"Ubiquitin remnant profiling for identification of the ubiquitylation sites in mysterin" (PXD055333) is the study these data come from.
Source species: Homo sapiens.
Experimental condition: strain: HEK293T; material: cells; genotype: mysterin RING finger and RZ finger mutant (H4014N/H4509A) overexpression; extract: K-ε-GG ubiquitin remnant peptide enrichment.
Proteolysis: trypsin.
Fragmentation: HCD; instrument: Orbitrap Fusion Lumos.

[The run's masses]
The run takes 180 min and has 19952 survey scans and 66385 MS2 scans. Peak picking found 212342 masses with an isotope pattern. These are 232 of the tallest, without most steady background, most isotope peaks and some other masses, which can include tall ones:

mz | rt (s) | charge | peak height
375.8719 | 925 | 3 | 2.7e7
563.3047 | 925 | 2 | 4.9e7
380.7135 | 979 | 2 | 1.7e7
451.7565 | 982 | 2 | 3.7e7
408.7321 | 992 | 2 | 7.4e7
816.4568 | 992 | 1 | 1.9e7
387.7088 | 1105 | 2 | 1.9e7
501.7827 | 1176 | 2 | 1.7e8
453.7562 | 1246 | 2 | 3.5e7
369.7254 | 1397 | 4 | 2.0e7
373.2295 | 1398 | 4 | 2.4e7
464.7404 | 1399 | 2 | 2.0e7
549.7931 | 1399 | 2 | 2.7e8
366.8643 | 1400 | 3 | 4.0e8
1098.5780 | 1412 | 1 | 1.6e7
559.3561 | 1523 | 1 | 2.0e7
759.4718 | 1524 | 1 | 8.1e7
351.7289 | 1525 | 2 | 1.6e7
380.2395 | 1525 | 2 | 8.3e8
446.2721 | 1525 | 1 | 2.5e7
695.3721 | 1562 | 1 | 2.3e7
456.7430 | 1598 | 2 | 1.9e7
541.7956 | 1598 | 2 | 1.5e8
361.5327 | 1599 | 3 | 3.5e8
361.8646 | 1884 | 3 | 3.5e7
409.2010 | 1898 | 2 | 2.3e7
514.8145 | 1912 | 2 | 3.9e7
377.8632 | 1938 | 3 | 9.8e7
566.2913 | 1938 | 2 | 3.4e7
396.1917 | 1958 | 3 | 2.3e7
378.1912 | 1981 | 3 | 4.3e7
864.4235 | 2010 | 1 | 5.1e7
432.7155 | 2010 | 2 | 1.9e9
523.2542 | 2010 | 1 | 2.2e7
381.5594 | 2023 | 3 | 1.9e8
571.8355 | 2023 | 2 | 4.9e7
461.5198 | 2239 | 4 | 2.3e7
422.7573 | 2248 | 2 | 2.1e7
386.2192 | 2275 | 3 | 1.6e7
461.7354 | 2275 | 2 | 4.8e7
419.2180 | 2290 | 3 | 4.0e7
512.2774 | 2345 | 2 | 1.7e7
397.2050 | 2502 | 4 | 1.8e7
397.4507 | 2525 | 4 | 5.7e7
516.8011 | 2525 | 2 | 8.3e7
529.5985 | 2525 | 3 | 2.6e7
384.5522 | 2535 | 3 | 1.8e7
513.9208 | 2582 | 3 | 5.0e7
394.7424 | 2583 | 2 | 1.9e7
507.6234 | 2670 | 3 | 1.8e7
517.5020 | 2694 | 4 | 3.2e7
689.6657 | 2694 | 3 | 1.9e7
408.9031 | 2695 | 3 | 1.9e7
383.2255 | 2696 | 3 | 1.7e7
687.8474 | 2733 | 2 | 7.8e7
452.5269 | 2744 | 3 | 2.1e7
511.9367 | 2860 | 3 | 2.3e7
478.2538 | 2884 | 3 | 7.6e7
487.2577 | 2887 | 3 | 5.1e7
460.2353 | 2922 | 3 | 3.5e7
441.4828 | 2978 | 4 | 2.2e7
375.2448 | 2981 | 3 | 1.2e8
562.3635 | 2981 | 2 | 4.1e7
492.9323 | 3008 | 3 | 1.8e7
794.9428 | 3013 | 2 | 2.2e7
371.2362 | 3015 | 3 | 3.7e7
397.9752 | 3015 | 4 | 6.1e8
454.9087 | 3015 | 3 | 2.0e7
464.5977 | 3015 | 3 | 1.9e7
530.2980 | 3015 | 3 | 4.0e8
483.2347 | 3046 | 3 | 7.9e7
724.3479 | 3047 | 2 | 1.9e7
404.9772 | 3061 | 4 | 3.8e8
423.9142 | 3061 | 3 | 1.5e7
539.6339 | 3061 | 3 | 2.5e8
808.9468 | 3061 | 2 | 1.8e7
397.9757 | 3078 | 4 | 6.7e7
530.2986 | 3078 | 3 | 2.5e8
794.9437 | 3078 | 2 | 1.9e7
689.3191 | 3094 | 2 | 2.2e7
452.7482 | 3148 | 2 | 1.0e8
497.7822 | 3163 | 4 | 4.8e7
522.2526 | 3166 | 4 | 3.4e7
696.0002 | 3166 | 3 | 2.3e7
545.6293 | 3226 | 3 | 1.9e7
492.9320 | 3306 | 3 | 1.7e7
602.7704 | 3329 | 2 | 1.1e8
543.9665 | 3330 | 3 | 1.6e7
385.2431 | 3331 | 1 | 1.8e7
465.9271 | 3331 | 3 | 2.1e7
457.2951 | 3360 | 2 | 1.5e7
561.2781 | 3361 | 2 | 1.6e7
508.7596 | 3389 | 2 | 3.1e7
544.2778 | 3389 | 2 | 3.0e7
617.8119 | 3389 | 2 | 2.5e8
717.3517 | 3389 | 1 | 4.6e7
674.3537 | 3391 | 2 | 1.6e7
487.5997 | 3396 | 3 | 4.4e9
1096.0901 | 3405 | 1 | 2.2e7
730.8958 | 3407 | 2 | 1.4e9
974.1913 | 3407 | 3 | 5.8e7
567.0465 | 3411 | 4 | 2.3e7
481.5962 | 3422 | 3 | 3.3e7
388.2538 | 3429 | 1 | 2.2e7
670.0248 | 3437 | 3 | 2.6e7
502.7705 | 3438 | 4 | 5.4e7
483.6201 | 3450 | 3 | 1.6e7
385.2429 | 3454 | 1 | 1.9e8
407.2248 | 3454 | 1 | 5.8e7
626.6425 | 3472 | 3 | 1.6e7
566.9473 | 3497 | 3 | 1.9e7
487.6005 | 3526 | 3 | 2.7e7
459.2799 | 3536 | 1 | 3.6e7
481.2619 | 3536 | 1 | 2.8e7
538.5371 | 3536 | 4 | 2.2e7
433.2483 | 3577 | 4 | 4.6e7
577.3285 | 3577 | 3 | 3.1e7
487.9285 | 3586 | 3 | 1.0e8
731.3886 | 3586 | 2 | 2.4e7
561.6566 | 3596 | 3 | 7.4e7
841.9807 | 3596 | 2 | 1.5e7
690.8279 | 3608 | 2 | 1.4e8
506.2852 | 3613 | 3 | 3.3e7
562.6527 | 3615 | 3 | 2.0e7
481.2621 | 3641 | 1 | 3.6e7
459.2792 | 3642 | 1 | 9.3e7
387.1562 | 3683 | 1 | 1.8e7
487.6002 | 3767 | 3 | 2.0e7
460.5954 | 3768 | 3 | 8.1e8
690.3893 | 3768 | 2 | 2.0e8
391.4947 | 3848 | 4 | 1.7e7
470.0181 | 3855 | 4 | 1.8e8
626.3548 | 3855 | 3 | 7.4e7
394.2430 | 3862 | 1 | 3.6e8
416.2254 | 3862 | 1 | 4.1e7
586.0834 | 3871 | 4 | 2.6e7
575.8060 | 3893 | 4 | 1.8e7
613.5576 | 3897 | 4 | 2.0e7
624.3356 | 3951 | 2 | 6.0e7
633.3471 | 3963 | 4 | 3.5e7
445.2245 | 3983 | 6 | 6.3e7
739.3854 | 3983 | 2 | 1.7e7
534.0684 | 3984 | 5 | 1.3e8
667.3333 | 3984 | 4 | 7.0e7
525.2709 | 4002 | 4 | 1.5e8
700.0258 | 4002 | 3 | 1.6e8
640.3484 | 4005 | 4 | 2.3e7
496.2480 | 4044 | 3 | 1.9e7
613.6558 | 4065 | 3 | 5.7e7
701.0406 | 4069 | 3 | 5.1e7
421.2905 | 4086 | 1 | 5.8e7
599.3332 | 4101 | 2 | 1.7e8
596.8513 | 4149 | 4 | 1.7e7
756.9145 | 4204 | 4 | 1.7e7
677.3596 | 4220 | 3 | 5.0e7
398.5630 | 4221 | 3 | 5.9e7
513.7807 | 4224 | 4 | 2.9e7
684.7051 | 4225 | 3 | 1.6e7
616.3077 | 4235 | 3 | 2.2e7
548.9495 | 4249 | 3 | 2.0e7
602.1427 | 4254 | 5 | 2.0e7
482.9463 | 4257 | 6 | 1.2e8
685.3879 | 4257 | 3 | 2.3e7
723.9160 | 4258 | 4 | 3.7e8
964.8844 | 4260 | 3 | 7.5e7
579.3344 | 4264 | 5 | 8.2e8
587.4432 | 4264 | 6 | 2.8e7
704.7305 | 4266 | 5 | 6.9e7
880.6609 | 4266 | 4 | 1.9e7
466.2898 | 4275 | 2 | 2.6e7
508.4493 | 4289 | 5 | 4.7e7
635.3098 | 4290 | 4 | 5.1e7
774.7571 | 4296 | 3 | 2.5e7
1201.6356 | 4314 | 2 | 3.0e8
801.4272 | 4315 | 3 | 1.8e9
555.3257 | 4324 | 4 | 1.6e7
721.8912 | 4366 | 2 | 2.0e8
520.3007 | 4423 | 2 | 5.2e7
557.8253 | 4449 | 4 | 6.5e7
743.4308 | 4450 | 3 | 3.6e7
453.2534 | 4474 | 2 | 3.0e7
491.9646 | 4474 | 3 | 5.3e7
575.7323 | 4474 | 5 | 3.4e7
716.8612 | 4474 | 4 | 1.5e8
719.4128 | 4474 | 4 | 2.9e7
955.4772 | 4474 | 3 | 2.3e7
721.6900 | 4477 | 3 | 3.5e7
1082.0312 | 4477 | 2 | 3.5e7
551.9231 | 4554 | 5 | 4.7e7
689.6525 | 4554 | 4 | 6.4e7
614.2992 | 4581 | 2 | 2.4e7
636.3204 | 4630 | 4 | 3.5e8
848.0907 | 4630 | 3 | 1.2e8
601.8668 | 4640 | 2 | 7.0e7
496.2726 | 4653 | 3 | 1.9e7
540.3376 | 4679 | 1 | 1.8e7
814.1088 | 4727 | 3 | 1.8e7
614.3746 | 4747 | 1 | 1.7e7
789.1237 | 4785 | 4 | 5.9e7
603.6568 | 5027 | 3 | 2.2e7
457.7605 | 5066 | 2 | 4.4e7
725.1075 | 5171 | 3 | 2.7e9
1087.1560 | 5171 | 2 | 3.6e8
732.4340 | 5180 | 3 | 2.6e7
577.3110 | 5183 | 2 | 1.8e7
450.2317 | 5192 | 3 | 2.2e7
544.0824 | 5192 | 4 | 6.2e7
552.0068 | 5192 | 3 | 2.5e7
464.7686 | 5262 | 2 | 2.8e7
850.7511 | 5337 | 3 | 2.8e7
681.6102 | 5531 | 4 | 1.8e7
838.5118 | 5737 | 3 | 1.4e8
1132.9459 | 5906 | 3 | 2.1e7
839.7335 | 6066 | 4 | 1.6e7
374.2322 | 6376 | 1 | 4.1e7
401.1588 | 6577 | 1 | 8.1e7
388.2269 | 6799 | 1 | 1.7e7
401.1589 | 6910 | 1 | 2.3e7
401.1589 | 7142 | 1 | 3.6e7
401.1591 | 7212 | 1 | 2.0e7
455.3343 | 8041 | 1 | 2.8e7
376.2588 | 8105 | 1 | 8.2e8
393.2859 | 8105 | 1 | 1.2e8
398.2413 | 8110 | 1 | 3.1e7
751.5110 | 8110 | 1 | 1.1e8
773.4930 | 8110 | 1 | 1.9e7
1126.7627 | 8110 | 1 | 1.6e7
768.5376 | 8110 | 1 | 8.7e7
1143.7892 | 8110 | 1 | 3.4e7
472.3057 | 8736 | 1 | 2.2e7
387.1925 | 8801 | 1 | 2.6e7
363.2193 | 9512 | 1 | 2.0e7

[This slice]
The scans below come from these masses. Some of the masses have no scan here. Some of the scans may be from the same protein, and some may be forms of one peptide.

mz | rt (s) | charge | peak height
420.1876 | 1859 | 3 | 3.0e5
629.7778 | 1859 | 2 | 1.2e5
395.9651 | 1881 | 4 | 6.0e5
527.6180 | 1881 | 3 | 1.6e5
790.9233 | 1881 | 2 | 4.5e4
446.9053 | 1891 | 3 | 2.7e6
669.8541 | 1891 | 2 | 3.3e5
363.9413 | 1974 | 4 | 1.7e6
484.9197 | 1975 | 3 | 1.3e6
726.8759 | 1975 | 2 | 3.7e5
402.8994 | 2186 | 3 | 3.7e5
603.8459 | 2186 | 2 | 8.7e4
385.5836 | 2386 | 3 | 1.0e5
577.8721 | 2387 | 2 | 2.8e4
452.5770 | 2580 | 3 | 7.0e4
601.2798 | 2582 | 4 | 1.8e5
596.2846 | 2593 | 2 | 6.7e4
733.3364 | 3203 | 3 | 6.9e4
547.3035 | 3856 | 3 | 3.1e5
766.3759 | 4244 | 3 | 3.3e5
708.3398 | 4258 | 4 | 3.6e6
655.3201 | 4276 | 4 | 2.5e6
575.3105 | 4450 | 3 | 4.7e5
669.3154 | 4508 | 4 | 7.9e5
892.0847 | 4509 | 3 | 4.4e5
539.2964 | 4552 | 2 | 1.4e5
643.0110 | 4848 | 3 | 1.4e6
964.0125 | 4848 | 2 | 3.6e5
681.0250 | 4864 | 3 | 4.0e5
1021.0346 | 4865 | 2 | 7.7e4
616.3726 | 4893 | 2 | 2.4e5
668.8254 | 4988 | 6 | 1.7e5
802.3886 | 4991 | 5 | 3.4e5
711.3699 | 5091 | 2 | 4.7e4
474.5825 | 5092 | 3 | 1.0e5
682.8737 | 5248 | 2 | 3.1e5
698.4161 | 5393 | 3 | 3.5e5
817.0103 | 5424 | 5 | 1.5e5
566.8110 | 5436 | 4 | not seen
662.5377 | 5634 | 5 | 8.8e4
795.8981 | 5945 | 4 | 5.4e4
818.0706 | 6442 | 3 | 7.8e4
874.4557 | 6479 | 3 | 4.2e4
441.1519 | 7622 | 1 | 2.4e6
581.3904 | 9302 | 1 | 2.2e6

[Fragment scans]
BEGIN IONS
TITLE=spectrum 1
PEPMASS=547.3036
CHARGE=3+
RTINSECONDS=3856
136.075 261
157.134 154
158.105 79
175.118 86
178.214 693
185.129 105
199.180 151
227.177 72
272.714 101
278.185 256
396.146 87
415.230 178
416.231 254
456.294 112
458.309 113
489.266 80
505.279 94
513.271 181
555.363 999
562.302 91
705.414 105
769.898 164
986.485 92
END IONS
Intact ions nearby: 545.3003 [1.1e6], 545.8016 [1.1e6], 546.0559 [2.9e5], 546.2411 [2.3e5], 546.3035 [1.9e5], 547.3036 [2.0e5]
Annotation: y1 (175.118); y4 (458.309); y5 (555.363); y5++ (278.185); b2 (185.129); b8 (986.485); a2 (157.134)
Candidates, best first:
1. IAIK[GG]NC[Carbamidomethyl]DGVPALVR (0.90)
Protein: Catenin delta-1 (CTNND1, O60716)

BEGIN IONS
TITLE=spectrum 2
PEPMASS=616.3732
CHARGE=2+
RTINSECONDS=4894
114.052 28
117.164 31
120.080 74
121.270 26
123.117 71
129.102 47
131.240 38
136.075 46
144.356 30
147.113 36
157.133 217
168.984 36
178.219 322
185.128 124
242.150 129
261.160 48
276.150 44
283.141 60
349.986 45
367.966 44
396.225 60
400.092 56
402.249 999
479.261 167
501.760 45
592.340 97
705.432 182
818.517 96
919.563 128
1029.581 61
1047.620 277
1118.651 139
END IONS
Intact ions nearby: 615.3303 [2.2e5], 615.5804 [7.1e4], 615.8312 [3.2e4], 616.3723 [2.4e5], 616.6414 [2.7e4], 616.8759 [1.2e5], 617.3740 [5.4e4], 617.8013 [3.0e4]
Annotation: y1 (147.113); y4 (479.261); y5 (592.340); y6 (705.432); y7 (818.517); y8 (919.563); y10 (1047.620); y11 (1118.651); b2 (185.128); b3 (242.150); y1-H2O (129.102); b5-H2O (396.225); a2 (157.133); int IF (261.160); imm. F (120.080)
Candidates, best first:
1. LAGATLLIFANK (0.99)
Protein: ADP-ribosylation factor-like protein 2 (ARL2, P36404)

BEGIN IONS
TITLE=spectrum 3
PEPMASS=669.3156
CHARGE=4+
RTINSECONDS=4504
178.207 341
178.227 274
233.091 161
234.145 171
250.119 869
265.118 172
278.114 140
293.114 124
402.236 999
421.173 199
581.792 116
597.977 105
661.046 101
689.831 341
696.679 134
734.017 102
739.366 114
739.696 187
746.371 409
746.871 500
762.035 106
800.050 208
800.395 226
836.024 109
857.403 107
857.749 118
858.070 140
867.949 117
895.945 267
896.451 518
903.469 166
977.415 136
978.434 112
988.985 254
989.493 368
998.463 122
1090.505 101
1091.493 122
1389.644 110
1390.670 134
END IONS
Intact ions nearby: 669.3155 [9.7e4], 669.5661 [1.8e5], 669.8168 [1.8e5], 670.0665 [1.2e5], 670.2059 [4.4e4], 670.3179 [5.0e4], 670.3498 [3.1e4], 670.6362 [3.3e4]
Annotation: y2 (234.145); y4 (402.236); y8 (903.469); y10++ (581.792); y12++ (689.831); y13++ (746.371); y15++ (895.945); y16++ (988.985); b2 (278.114); a2 (250.119); int YE-CO (265.118); int YE (293.114); int YEQ (421.173); y13++ iso1 (746.871); y15++ iso1 (896.451); y16++ iso1 (989.493)
Candidates, best first:
1. NYYEQWGK[GG]LTDC[Carbamidomethyl]VVMRDPASK (0.90)
Protein: Heterogeneous nuclear ribonucleoproteins A2/B1 (HNRNPA2B1, P22626)

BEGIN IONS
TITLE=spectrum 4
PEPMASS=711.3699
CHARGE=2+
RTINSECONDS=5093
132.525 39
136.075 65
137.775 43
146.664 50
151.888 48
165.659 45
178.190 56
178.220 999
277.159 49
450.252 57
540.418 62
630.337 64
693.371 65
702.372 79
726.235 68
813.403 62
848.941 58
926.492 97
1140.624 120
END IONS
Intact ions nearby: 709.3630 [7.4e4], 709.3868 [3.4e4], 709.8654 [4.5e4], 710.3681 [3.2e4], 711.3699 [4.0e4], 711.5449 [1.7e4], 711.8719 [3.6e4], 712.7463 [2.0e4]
Annotation: y6 (813.403); y7 (926.492); y9 (1140.624); y10-H2O++ (630.337); precursor-H2O++ (702.372)
Candidates, best first:
1. SGHTLLAFWFSR (0.90)
Protein: Protein TANC2 (TANC2, Q9HCD6)

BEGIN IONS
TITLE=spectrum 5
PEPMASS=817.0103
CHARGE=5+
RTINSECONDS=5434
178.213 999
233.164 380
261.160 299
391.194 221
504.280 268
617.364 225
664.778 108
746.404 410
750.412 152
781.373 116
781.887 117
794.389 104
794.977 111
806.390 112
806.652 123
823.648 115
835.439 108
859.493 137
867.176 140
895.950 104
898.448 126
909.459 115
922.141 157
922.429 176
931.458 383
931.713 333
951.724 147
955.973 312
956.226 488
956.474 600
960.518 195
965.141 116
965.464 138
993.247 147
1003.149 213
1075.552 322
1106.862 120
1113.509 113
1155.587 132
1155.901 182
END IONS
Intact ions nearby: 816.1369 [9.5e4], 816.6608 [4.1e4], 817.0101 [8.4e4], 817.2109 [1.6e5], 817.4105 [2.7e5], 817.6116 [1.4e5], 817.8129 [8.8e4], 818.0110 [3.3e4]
Annotation: y3 (391.194); y4 (504.280); y5 (617.364); y6 (746.404); y7 (859.493); y8 (960.518); y9 (1075.552); y33^5 (794.389); b2 (261.160); b23+++ (922.429); b24+++ (965.141); a2 (233.164)
Candidates, best first:
1. LFVGGIKEDTEEHHLRDYFEEYGKIDTIEIITDR (0.90)
Protein: Heterogeneous nuclear ribonucleoproteins A2/B1 (HNRNPA2B1, P22626)

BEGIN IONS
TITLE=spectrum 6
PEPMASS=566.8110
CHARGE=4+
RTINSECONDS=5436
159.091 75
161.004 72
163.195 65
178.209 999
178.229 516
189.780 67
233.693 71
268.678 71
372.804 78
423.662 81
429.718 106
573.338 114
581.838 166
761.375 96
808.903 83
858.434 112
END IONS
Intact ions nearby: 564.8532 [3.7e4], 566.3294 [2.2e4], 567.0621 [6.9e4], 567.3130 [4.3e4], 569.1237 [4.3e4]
Annotation: y7 (761.375); y8 (858.434); y8++ (429.718); b9++ (581.838); imm. W (159.091)
Candidates, best first:
1. LHLRLEWLTLMPNASNLDK (0.60)
2. something else (0.40)
Protein: Extended synaptotagmin-2 (ESYT2, A0FGR8), if the peptide is right

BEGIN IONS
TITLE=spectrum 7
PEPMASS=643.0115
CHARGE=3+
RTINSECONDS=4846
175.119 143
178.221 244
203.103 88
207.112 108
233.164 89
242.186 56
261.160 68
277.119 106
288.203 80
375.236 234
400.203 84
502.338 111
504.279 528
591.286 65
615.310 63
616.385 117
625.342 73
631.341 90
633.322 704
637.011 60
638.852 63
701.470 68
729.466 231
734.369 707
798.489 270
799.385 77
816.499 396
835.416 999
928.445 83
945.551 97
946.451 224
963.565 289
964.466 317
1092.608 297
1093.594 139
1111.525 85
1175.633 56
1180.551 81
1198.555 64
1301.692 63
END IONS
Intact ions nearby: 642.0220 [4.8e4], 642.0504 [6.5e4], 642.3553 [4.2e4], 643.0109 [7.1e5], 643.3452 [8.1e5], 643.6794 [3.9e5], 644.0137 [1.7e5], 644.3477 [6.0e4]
Annotation: y1 (175.119); y2 (288.203); y3 (375.236); y4 (504.279); y5 (633.322); y6 (734.369); y7 (835.416); y8 (964.466); y9 (1111.525); y10 (1198.555); b2 (242.186); b4 (502.338); b6 (616.385); b7 (729.466); b8 (816.499); b9 (963.565); b10 (1092.608); y5-H2O (615.310); y8-H2O (946.451); y10-H2O (1180.551); b8-H2O (798.489); b9-H2O (945.551); b11-H2O (1175.633); b12-H2O++ (638.852); a7 (701.470); precursor-H2O+++ (637.011); int TT (203.103); int LF-CO (233.164); int LF (261.160); int FE (277.119)
Candidates, best first:
1. KLFIGGLSFETTEESLR (0.99)
Protein: Heterogeneous nuclear ribonucleoproteins A2/B1 (HNRNPA2B1, P22626)

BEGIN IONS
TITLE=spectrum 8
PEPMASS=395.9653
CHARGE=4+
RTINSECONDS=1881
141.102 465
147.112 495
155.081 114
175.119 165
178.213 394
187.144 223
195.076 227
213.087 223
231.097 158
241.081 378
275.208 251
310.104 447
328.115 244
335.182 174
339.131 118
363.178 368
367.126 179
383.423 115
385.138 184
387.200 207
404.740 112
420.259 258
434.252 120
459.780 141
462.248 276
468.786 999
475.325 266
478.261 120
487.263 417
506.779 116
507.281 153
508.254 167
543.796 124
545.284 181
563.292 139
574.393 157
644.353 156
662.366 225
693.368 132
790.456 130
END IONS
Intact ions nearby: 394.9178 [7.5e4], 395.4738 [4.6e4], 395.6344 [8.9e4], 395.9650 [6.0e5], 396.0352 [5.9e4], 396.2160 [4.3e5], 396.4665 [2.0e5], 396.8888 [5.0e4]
Annotation: y1 (147.112); y2 (275.208); y4 (475.325); y5 (574.393); y8++ (420.259); y9++ (468.786); y9-H2O++ (459.780); b2-H2O (241.081); b3-H2O (328.115); b4-H2O (385.138); a2 (231.097); int PGAH (363.178); int SGK[GG] (387.200); int PGAHV (462.248); int PGAHVT (563.292)
Candidates, best first:
1. EESGK[GG]PGAHVTVKK (0.90)
Protein: Heterogeneous nuclear ribonucleoproteins A2/B1 (HNRNPA2B1, P22626)

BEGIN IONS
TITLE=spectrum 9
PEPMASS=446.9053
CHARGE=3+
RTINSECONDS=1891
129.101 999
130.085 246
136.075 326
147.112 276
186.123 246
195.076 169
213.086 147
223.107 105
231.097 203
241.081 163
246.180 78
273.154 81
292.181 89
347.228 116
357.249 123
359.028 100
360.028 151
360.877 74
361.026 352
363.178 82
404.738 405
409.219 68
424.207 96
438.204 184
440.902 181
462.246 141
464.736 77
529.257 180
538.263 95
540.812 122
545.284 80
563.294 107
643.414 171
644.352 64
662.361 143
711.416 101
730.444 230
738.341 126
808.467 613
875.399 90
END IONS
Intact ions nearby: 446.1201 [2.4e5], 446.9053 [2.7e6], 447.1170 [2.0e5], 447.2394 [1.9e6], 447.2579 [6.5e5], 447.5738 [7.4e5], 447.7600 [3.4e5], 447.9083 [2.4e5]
Annotation: y1 (147.112); y2 (246.180); y3 (347.228); y5++ (292.181); y7 (711.416); y8 (808.467); y8++ (404.738); y11++ (540.812); y11+++ (360.877); y1-H2O (129.101); y1-NH3 (130.085); b2-H2O (241.081); b8-H2O (738.341); b9-H2O (875.399); b9-H2O++ (438.204); b11-H2O++ (538.263); a2 (231.097); precursor-H2O+++ (440.902); int GK (186.123); int SGK (273.154); int PGAH (363.178); int AHVT (409.219); int PGAHV (462.246); int PGAHVT (563.294)
Candidates, best first:
1. EESGKPGAHVTVK (0.99)
Protein: Heterogeneous nuclear ribonucleoproteins A2/B1 (HNRNPA2B1, P22626)

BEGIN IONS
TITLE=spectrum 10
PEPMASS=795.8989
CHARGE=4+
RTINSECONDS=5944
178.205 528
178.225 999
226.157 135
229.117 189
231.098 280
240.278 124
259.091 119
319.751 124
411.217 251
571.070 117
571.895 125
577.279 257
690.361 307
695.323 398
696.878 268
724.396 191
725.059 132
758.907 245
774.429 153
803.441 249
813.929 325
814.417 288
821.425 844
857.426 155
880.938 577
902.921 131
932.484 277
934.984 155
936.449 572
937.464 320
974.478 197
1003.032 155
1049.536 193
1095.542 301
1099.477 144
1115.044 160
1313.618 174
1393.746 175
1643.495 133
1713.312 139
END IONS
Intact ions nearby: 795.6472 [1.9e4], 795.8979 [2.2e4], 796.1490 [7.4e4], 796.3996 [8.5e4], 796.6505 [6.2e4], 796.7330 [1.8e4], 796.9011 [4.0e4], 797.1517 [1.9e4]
Annotation: y7 (821.425); y7++ (411.217); y8 (936.449); y9 (1049.536); b2 (231.098); b8 (932.484); b13++ (758.907); b15++ (880.938); b14-H2O++ (814.417)
Candidates, best first:
1. TELGAK[GG]AFKDIDIEDLEELDPDFIMAK (0.75)
2. TELGAKAFK[GG]DIDIEDLEELDPDFIMAK (0.10)
The peaks do not settle the modification site.
Protein: Eukaryotic translation initiation factor 3 subunit A (EIF3A, Q14152)

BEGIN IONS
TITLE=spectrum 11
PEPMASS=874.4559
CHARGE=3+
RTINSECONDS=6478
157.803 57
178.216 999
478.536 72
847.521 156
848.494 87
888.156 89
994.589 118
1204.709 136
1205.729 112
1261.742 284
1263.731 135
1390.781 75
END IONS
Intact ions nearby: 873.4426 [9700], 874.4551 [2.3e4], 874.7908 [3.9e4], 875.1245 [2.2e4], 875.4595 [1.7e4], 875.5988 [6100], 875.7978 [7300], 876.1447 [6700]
Annotation: y6 (847.521); y7 (994.589); y9 (1204.709); y10 (1261.742)
Candidates, best first:
1. GWGELEFGAGDLQGPLFGLK[GG]LFR (0.60)
2. something else (0.40)
Protein: DnaJ homolog subfamily C member 11 (DNAJC11, Q9NVH1), if the peptide is right

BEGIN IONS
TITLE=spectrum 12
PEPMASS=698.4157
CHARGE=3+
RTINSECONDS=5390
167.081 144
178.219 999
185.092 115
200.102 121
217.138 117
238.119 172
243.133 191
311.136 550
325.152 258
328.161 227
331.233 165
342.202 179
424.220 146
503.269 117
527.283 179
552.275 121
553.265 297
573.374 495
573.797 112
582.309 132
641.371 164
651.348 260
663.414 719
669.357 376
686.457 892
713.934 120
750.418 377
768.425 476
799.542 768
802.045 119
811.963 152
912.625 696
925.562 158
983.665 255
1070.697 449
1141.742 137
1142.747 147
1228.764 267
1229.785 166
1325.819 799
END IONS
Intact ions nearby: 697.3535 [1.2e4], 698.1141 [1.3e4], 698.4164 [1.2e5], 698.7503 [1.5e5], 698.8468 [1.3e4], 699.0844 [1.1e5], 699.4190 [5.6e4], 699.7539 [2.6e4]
Annotation: y3 (331.233); y4 (573.374); y5 (686.457); y6 (799.542); y7 (912.625); y8 (983.665); y9 (1070.697); y10 (1141.742); y11 (1228.764); y12 (1325.819); y12++ (663.414); b2 (200.102); b3 (328.161); b6 (669.357); b7 (768.425); b3-NH3 (311.136); b4-NH3 (424.220); b5-H2O (552.275); b5-NH3 (553.265); b6-H2O (651.348); b7-H2O (750.418); int PS-H2O (167.081); int PS (185.092); int IE (243.133); int IEV (342.202); int PSASAL (527.283); y10 iso1 (1142.747)
Candidates, best first:
1. QAQIEVVPSASALIIK[GG]ALK (0.99)
Protein: Large ribosomal subunit protein uL11 (RPL12, P30050)

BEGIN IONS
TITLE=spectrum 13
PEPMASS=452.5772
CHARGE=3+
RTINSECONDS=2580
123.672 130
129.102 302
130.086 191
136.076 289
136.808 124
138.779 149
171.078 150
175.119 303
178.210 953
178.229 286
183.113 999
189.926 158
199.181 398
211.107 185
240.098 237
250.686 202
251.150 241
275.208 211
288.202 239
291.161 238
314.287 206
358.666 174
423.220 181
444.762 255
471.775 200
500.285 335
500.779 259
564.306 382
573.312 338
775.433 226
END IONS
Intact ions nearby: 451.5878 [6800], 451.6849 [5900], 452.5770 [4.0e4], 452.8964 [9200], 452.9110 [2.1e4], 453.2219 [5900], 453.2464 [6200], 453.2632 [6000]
Annotation: y2 (275.208); y5 (775.433); y6++ (444.762); y8++ (573.312); b2 (211.107); y1-H2O (129.102); y1-NH3 (130.086); y8-H2O++ (564.306); a2 (183.113); int K[GG]EK (500.285)
Candidates, best first:
1. [Gln->pyro-Glu]-QVEQLEK[GG]EKK (0.45)
2. [Gln->pyro-Glu]-QVEQLEKEK[GG]K (0.40)
3. something else (0.15)
The peaks do not settle the modification site.
Protein: Eukaryotic translation initiation factor 3 subunit A (EIF3A, Q14152)

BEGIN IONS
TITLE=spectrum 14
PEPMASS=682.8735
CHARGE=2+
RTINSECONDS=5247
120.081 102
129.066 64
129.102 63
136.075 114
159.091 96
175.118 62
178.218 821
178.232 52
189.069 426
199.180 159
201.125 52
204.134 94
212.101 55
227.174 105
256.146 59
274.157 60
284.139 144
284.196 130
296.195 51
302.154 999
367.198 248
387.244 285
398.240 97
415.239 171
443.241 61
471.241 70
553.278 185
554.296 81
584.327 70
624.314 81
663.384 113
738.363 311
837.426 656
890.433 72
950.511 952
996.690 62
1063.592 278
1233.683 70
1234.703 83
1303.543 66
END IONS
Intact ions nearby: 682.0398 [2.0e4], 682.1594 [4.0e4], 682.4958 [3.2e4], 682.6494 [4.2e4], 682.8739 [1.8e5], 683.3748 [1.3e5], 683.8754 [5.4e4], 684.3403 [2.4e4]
Annotation: y2 (204.134); y3 (367.198); y4 (553.278); y5 (624.314); y6 (738.363); y7 (837.426); y8 (950.511); y9 (1063.592); b2 (189.069); b3 (302.154); b4 (415.239); y1-H2O (129.102); b3-H2O (284.139); a3 (274.157); a4 (387.244); int LI-CO (199.180); int LI (227.174); int GLI (284.196); int IVNA (398.240); imm. Y (136.075); imm. W (159.091)
Candidates, best first:
1. MGLIIVNAWYGK (0.99)
Protein: DnaJ homolog subfamily C member 11 (DNAJC11, Q9NVH1)

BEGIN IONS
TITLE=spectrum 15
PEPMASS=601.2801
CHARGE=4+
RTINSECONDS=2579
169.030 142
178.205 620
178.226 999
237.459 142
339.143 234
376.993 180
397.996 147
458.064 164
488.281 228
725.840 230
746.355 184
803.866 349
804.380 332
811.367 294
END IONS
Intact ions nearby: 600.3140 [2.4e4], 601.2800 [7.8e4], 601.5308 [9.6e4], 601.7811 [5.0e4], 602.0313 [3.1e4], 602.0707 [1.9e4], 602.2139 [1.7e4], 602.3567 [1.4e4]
Annotation: y4 (488.281); y6 (811.367); y10++ (725.840); y12++ (803.866); b3 (339.143)
Candidates, best first:
1. SNHISQEGVMHK[GG]EYC[Carbamidomethyl]VNQK (0.90)
Protein: Ubiquitin carboxyl-terminal hydrolase 16 (USP16, Q9Y5T5)

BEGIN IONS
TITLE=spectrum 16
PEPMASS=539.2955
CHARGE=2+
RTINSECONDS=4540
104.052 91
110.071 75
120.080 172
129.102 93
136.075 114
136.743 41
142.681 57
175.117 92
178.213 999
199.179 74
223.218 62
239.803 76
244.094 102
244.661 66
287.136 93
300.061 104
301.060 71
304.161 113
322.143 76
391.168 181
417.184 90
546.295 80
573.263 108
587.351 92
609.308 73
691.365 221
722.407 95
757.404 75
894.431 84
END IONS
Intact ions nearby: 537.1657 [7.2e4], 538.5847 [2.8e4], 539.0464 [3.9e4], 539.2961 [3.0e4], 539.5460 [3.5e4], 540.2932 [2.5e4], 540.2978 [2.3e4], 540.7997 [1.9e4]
Annotation: y1 (175.117); y2 (304.161); y3 (546.295); y2-NH3 (287.136); b5-NH3 (757.404); imm. M (104.052)
Candidates, best first:
1. KM[Oxidation]KQK[GG]ER (0.45)
2. KM[Oxidation]K[GG]QKER (0.05)
3. K[GG]M[Oxidation]KQKER (0.05)
4. something else (0.45)
The peaks do not settle the modification site.
Protein: ADP-ribosylation factor-like protein 2 (ARL2, P36404), if the peptide is right

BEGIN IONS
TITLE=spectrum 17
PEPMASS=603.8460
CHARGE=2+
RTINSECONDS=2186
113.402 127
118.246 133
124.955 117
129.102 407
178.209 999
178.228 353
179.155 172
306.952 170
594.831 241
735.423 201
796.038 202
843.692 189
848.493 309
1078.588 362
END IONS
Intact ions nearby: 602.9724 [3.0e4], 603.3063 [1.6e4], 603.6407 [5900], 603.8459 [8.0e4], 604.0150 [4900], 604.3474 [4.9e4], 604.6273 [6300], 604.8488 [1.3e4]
Annotation: y6 (735.423); y7 (848.493); y9 (1078.588); y1-H2O (129.102); precursor-H2O++ (594.831)
Candidates, best first:
1. KTELGAK[GG]AFK (0.85)
2. something else (0.15)
Protein: Eukaryotic translation initiation factor 3 subunit A (EIF3A, Q14152)

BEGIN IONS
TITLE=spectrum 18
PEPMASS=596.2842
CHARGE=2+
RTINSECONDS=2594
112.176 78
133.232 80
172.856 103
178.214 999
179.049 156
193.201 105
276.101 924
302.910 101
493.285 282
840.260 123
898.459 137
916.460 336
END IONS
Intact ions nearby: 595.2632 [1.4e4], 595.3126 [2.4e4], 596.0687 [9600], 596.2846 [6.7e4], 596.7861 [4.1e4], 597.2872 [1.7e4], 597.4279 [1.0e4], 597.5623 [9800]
Annotation: y7 (916.460); b2 (276.101); y7-H2O (898.459)
Candidates, best first:
1. M[Oxidation]QM[Oxidation]ELSHKR (0.60)
2. something else (0.40)
Protein: Mitotic spindle assembly checkpoint protein MAD1 (MAD1L1, Q9Y6D9), if the peptide is right

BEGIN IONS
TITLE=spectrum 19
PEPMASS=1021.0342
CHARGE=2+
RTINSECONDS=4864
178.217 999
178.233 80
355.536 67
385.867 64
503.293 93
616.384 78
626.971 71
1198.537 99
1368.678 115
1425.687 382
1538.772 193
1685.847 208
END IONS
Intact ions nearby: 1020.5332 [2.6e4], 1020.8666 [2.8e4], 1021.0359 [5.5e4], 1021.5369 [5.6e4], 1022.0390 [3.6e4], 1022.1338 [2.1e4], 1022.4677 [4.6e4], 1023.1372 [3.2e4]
Annotation: y10 (1198.537); y12 (1368.678); y13 (1425.687); y14 (1538.772); y15 (1685.847); b3 (503.293); b4 (616.384)
Candidates, best first:
1. K[GG]LFIGGLSFETTEESLR (0.90)
Protein: Heterogeneous nuclear ribonucleoproteins A2/B1 (HNRNPA2B1, P22626)

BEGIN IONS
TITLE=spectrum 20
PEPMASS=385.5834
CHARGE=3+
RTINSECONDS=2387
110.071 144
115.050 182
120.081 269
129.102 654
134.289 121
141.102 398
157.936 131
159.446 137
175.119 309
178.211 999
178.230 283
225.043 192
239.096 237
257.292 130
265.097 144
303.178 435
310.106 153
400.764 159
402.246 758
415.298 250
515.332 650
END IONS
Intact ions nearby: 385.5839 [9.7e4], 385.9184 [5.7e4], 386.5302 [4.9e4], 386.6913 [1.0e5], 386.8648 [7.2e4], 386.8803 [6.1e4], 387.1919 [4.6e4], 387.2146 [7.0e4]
Annotation: y1 (175.119); y2 (303.178); y3 (402.246); y4 (515.332); b3-H2O++ (141.102)
Candidates, best first:
1. KLGVK[GG]LVQR (0.95)
Protein: Tubulin-specific chaperone D (TBCD, Q9BTW9)

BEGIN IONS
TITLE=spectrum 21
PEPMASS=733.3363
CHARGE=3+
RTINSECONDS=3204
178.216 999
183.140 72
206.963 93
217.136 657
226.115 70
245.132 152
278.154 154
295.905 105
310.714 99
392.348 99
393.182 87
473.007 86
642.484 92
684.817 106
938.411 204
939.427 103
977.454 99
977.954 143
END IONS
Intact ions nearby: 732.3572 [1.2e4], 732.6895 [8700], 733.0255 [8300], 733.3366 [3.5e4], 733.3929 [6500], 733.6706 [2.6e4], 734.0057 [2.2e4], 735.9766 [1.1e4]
Annotation: y2 (278.154); y3 (393.182); y8 (938.411); y16++ (977.454); b2 (245.132); a2 (217.136); y16++ iso1 (977.954)
Candidates, best first:
1. MIESVTDNQK[GG]STEEVDMK (0.60)
2. something else (0.40)
Protein: Ubiquitin carboxyl-terminal hydrolase 16 (USP16, Q9Y5T5), if the peptide is right

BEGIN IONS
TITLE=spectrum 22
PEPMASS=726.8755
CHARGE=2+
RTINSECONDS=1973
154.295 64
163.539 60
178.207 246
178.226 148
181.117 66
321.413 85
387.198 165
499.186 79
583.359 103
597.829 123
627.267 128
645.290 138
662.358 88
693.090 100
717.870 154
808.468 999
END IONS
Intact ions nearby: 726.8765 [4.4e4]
Annotation: y5 (583.359); y8 (808.468); y11++ (597.829); y12++ (662.358); b5 (645.290); b5-H2O (627.267); precursor-H2O++ (717.870); int SGK[GG] (387.198)
Candidates, best first:
1. EESGK[GG]PGAHVTVK (0.90)
Protein: Heterogeneous nuclear ribonucleoproteins A2/B1 (HNRNPA2B1, P22626)

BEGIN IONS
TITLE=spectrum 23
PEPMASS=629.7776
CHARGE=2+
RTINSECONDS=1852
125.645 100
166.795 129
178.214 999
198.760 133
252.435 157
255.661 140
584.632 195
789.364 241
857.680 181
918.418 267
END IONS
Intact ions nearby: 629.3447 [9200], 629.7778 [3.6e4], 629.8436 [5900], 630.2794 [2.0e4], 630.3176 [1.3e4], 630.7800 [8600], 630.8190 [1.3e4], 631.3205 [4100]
Annotation: y5 (789.364); y6 (918.418)
Candidates, best first:
1. EPNEDC[Carbamidomethyl]K[GG]PR (0.90)
Protein: Catenin delta-1 (CTNND1, O60716)

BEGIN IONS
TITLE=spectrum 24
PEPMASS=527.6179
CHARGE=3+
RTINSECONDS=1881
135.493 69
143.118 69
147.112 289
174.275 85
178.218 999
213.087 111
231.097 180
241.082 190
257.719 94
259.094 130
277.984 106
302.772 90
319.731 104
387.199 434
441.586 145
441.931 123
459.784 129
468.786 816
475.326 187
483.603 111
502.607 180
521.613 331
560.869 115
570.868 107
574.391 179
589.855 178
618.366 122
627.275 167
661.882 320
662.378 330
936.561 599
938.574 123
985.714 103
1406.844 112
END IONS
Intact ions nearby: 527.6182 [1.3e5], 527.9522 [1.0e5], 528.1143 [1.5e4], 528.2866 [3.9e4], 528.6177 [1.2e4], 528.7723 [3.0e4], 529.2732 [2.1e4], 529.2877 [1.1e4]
Same neutral mass as scan 8, at another charge and at about the same time. Recurring here: scan 8's y1, y4, y5 and y9++.
Annotation: y1 (147.112); y4 (475.326); y5 (574.391); y9 (936.561); y9++ (468.786); y10++ (589.855); y11++ (618.366); y12++ (661.882); b2 (259.094); y9-H2O++ (459.784); b2-H2O (241.082); b5-H2O (627.275); a2 (231.097); precursor-H2O+++ (521.613); int SGK[GG] (387.199); y12++ iso1 (662.378)
Candidates, best first:
1. EESGK[GG]PGAHVTVKK (0.99)
Protein: Heterogeneous nuclear ribonucleoproteins A2/B1 (HNRNPA2B1, P22626)

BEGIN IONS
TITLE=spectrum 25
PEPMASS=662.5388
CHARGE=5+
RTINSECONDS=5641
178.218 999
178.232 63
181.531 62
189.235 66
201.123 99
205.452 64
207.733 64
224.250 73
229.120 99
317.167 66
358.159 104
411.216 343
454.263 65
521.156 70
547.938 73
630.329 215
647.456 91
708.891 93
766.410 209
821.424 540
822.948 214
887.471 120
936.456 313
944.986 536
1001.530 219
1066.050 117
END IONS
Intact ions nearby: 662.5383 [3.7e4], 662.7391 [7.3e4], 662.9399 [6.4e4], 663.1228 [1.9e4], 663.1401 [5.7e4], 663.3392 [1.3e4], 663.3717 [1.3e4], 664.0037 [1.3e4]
Annotation: y7 (821.424); y7++ (411.216); y8 (936.456); b12++ (708.891); b13++ (766.410); b14++ (822.948); b15++ (887.471); b16++ (944.986); b16+++ (630.329); b17++ (1001.530); b18++ (1066.050); y2-NH3 (201.123); b4-H2O (454.263); int DI (229.120); int DIE (358.159)
Candidates, best first:
1. KTELGAKAFK[GG]DIDIEDLEELDPDFIMAK (0.40)
2. KTELGAK[GG]AFKDIDIEDLEELDPDFIMAK (0.35)
3. K[GG]TELGAKAFKDIDIEDLEELDPDFIMAK (0.15)
The peaks do not settle the modification site.
Protein: Eukaryotic translation initiation factor 3 subunit A (EIF3A, Q14152)

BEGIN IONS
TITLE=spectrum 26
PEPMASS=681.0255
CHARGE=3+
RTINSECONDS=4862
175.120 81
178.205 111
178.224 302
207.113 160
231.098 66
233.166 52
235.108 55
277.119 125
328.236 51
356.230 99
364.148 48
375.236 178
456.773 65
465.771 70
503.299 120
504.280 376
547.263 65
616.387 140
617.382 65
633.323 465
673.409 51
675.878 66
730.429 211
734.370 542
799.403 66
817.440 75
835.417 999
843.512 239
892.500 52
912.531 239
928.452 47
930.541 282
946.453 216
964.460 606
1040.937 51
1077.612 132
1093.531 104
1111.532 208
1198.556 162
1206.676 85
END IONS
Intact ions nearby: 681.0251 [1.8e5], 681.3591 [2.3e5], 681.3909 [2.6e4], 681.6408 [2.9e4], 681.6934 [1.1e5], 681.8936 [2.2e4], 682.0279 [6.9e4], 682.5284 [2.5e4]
The same neutral mass as scan 19, at another charge and at about the same time. The peaks in common include that scan's b3, b4 and y10.
Annotation: y1 (175.120); y3 (375.236); y4 (504.280); y5 (633.323); y6 (734.370); y7 (835.417); y8 (964.460); y9 (1111.532); y10 (1198.556); b2 (356.230); b3 (503.299); b4 (616.387); b5 (673.409); b6 (730.429); b7 (843.512); b8 (930.541); b8++ (465.771); b9 (1077.612); y8-H2O (946.453); y9-H2O (1093.531); y9-H2O++ (547.263); b8-H2O (912.531); b8-H2O++ (456.773); a2 (328.236); int SF-CO (207.113); int ET (231.098); int SF (235.108); int FE (277.119); int SFE (364.148)
Candidates, best first:
1. K[GG]LFIGGLSFETTEESLR (0.99)
Protein: Heterogeneous nuclear ribonucleoproteins A2/B1 (HNRNPA2B1, P22626)

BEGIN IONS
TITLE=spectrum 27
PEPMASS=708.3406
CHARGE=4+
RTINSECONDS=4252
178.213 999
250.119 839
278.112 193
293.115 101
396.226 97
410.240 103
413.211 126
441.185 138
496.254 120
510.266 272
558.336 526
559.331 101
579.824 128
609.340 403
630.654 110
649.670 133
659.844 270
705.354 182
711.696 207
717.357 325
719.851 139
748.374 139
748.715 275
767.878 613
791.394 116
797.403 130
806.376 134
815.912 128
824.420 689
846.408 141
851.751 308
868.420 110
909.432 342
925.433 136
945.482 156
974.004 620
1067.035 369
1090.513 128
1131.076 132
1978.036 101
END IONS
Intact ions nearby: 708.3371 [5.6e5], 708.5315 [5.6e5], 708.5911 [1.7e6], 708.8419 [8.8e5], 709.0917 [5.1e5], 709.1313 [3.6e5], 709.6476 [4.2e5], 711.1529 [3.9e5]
Relative to scan 3, the neutral mass is about 156.10 Da heavier. Shared peaks include scan 3's b2. Moved by the same mass, divided by the ion's charge: that scan's y4 to 558.336 (y5 here), y10++ to 659.844 (y11++ here), y12++ to 767.878 (y13++ here), y13++ to 824.420 (y14++ here), y15++ to 974.004 (y16++ here).
Annotation: y5 (558.336); y10++ (579.824); y11++ (659.844); y12++ (717.357); y13++ (767.878); y14++ (824.420); y15++ (945.482); y15+++ (630.654); y16++ (974.004); y16+++ (649.670); y17++ (1067.035); y17+++ (711.696); y18++ (1131.076); y19+++ (797.403); y20+++ (851.751); b2 (278.112); b3 (441.185); y14-NH3++ (815.912); a2 (250.119); int YE (293.115)
Candidates, best first:
1. NYYEQWGK[GG]LTDC[Carbamidomethyl]VVMRDPASKR (0.99)
Protein: Heterogeneous nuclear ribonucleoproteins A2/B1 (HNRNPA2B1, P22626)

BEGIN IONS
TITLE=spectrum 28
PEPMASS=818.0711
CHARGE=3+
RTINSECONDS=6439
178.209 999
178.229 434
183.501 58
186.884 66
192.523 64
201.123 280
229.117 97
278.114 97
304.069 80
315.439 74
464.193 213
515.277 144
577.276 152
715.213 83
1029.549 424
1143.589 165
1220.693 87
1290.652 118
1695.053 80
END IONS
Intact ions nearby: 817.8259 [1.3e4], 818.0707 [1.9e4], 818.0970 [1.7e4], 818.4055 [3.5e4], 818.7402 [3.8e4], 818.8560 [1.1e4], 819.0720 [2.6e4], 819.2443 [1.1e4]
Annotation: y3 (464.193); y4 (577.276); y7 (1029.549); y7++ (515.277); y8 (1143.589); y9 (1290.652); b2 (229.117); a2 (201.123); int YN (278.114)
Candidates, best first:
1. DLYNWLEVEFNPLK[GG]LC[Carbamidomethyl]ER (0.90)
Protein: Eukaryotic translation initiation factor 3 subunit A (EIF3A, Q14152)

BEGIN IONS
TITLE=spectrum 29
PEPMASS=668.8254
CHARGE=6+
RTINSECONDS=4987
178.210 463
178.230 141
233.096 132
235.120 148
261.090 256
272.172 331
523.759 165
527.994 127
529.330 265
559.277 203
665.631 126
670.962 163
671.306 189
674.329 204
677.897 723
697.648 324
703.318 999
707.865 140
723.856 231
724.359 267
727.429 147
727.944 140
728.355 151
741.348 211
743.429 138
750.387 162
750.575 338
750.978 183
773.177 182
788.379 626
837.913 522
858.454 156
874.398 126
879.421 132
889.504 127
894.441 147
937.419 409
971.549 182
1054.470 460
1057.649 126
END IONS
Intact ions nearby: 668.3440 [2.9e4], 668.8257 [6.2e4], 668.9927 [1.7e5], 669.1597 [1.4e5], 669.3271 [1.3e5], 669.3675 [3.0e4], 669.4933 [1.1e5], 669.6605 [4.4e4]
Annotation: y2 (272.172); y14++ (937.419); y15+++ (670.962); y16++ (1054.470); y16+++ (703.318); b2 (261.090); b9++ (523.759); b10++ (559.277); b13++ (723.856); b14++ (788.379); b15++ (837.913); a2 (233.096); int PH (235.120); b13++ iso1 (724.359)
Candidates, best first:
1. MEIVDHALHALTDEVIIPHSGWEREPNEDC[Carbamidomethyl]K[GG]PR (0.90)
Protein: Catenin delta-1 (CTNND1, O60716)

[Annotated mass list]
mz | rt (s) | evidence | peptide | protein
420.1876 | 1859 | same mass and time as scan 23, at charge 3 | EPNEDC[Carbamidomethyl]K[GG]PR | CTNND1
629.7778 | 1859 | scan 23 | EPNEDC[Carbamidomethyl]K[GG]PR | CTNND1
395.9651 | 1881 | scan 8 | EESGK[GG]PGAHVTVKK | HNRNPA2B1
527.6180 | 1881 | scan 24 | EESGK[GG]PGAHVTVKK | HNRNPA2B1
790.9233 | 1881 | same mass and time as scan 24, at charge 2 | EESGK[GG]PGAHVTVKK | HNRNPA2B1
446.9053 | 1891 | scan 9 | EESGKPGAHVTVK | HNRNPA2B1
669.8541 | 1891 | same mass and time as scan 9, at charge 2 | EESGKPGAHVTVK | HNRNPA2B1
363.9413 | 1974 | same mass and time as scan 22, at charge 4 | EESGK[GG]PGAHVTVK | HNRNPA2B1
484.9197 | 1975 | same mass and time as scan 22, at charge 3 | EESGK[GG]PGAHVTVK | HNRNPA2B1
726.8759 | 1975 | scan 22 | EESGK[GG]PGAHVTVK | HNRNPA2B1
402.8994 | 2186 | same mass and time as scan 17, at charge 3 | KTELGAK[GG]AFK | EIF3A
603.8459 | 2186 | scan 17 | KTELGAK[GG]AFK | EIF3A
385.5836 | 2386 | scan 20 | KLGVK[GG]LVQR | TBCD
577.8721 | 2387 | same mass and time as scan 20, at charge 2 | KLGVK[GG]LVQR | TBCD
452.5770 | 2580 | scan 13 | [Gln->pyro-Glu]-QVEQLEK[GG]EKK (site uncertain) | EIF3A
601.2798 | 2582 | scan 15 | SNHISQEGVMHK[GG]EYC[Carbamidomethyl]VNQK | USP16
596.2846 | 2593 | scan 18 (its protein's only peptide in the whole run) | M[Oxidation]QM[Oxidation]ELSHKR (uncertain) | MAD1L1, if the peptide is right (rests on one peptide)
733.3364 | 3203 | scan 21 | MIESVTDNQK[GG]STEEVDMK (uncertain) | USP16, if the peptide is right
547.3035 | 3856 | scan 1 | IAIK[GG]NC[Carbamidomethyl]DGVPALVR | CTNND1
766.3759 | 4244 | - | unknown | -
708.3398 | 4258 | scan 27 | NYYEQWGK[GG]LTDC[Carbamidomethyl]VVMRDPASKR | HNRNPA2B1
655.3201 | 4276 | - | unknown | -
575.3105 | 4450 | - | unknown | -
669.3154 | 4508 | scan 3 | NYYEQWGK[GG]LTDC[Carbamidomethyl]VVMRDPASK | HNRNPA2B1
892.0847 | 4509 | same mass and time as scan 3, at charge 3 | NYYEQWGK[GG]LTDC[Carbamidomethyl]VVMRDPASK | HNRNPA2B1
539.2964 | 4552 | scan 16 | KM[Oxidation]KQK[GG]ER (only a guess) | ARL2, if the peptide is right
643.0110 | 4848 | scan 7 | KLFIGGLSFETTEESLR | HNRNPA2B1
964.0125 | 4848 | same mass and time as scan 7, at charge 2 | KLFIGGLSFETTEESLR | HNRNPA2B1
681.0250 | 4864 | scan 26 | K[GG]LFIGGLSFETTEESLR | HNRNPA2B1
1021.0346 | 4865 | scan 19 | K[GG]LFIGGLSFETTEESLR | HNRNPA2B1
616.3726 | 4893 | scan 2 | LAGATLLIFANK | ARL2
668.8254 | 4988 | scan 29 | MEIVDHALHALTDEVIIPHSGWEREPNEDC[Carbamidomethyl]K[GG]PR | CTNND1
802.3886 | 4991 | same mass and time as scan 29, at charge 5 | MEIVDHALHALTDEVIIPHSGWEREPNEDC[Carbamidomethyl]K[GG]PR | CTNND1
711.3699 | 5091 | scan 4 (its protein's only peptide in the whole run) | SGHTLLAFWFSR | TANC2 (rests on one peptide)
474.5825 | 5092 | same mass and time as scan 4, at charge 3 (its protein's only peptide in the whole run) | SGHTLLAFWFSR | TANC2 (rests on one peptide)
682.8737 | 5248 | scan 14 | MGLIIVNAWYGK | DNAJC11
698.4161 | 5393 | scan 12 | QAQIEVVPSASALIIK[GG]ALK | RPL12
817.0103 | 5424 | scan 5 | LFVGGIKEDTEEHHLRDYFEEYGKIDTIEIITDR | HNRNPA2B1
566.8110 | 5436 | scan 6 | LHLRLEWLTLMPNASNLDK (uncertain) | ESYT2, if the peptide is right
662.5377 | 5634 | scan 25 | KTELGAKAFK[GG]DIDIEDLEELDPDFIMAK (site uncertain) | EIF3A
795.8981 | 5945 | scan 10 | TELGAK[GG]AFKDIDIEDLEELDPDFIMAK (site uncertain) | EIF3A
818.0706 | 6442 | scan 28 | DLYNWLEVEFNPLK[GG]LC[Carbamidomethyl]ER | EIF3A
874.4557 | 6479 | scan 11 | GWGELEFGAGDLQGPLFGLK[GG]LFR (uncertain) | DNAJC11, if the peptide is right
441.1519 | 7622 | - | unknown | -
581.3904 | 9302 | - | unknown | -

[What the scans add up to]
- Scans 1, 23 and 29: 3 peptides of Catenin delta-1 (CTNND1, O60716). These scans cover residues 445-458 and 487-519 of its 968 residues.
- Scans 3, 5, 7, 8, 9, 19, 22, 24, 26 and 27: 6 peptides of Heterogeneous nuclear ribonucleoproteins A2/B1 (HNRNPA2B1, P22626). These scans cover residues 22-60 and 100-147 of its 353 residues.
- Scans 10, 13, 17, 25 and 28: 5 peptides of Eukaryotic translation initiation factor 3 subunit A (EIF3A, Q14152). These scans cover residues 389-406 and 645-682 of its 1382 residues.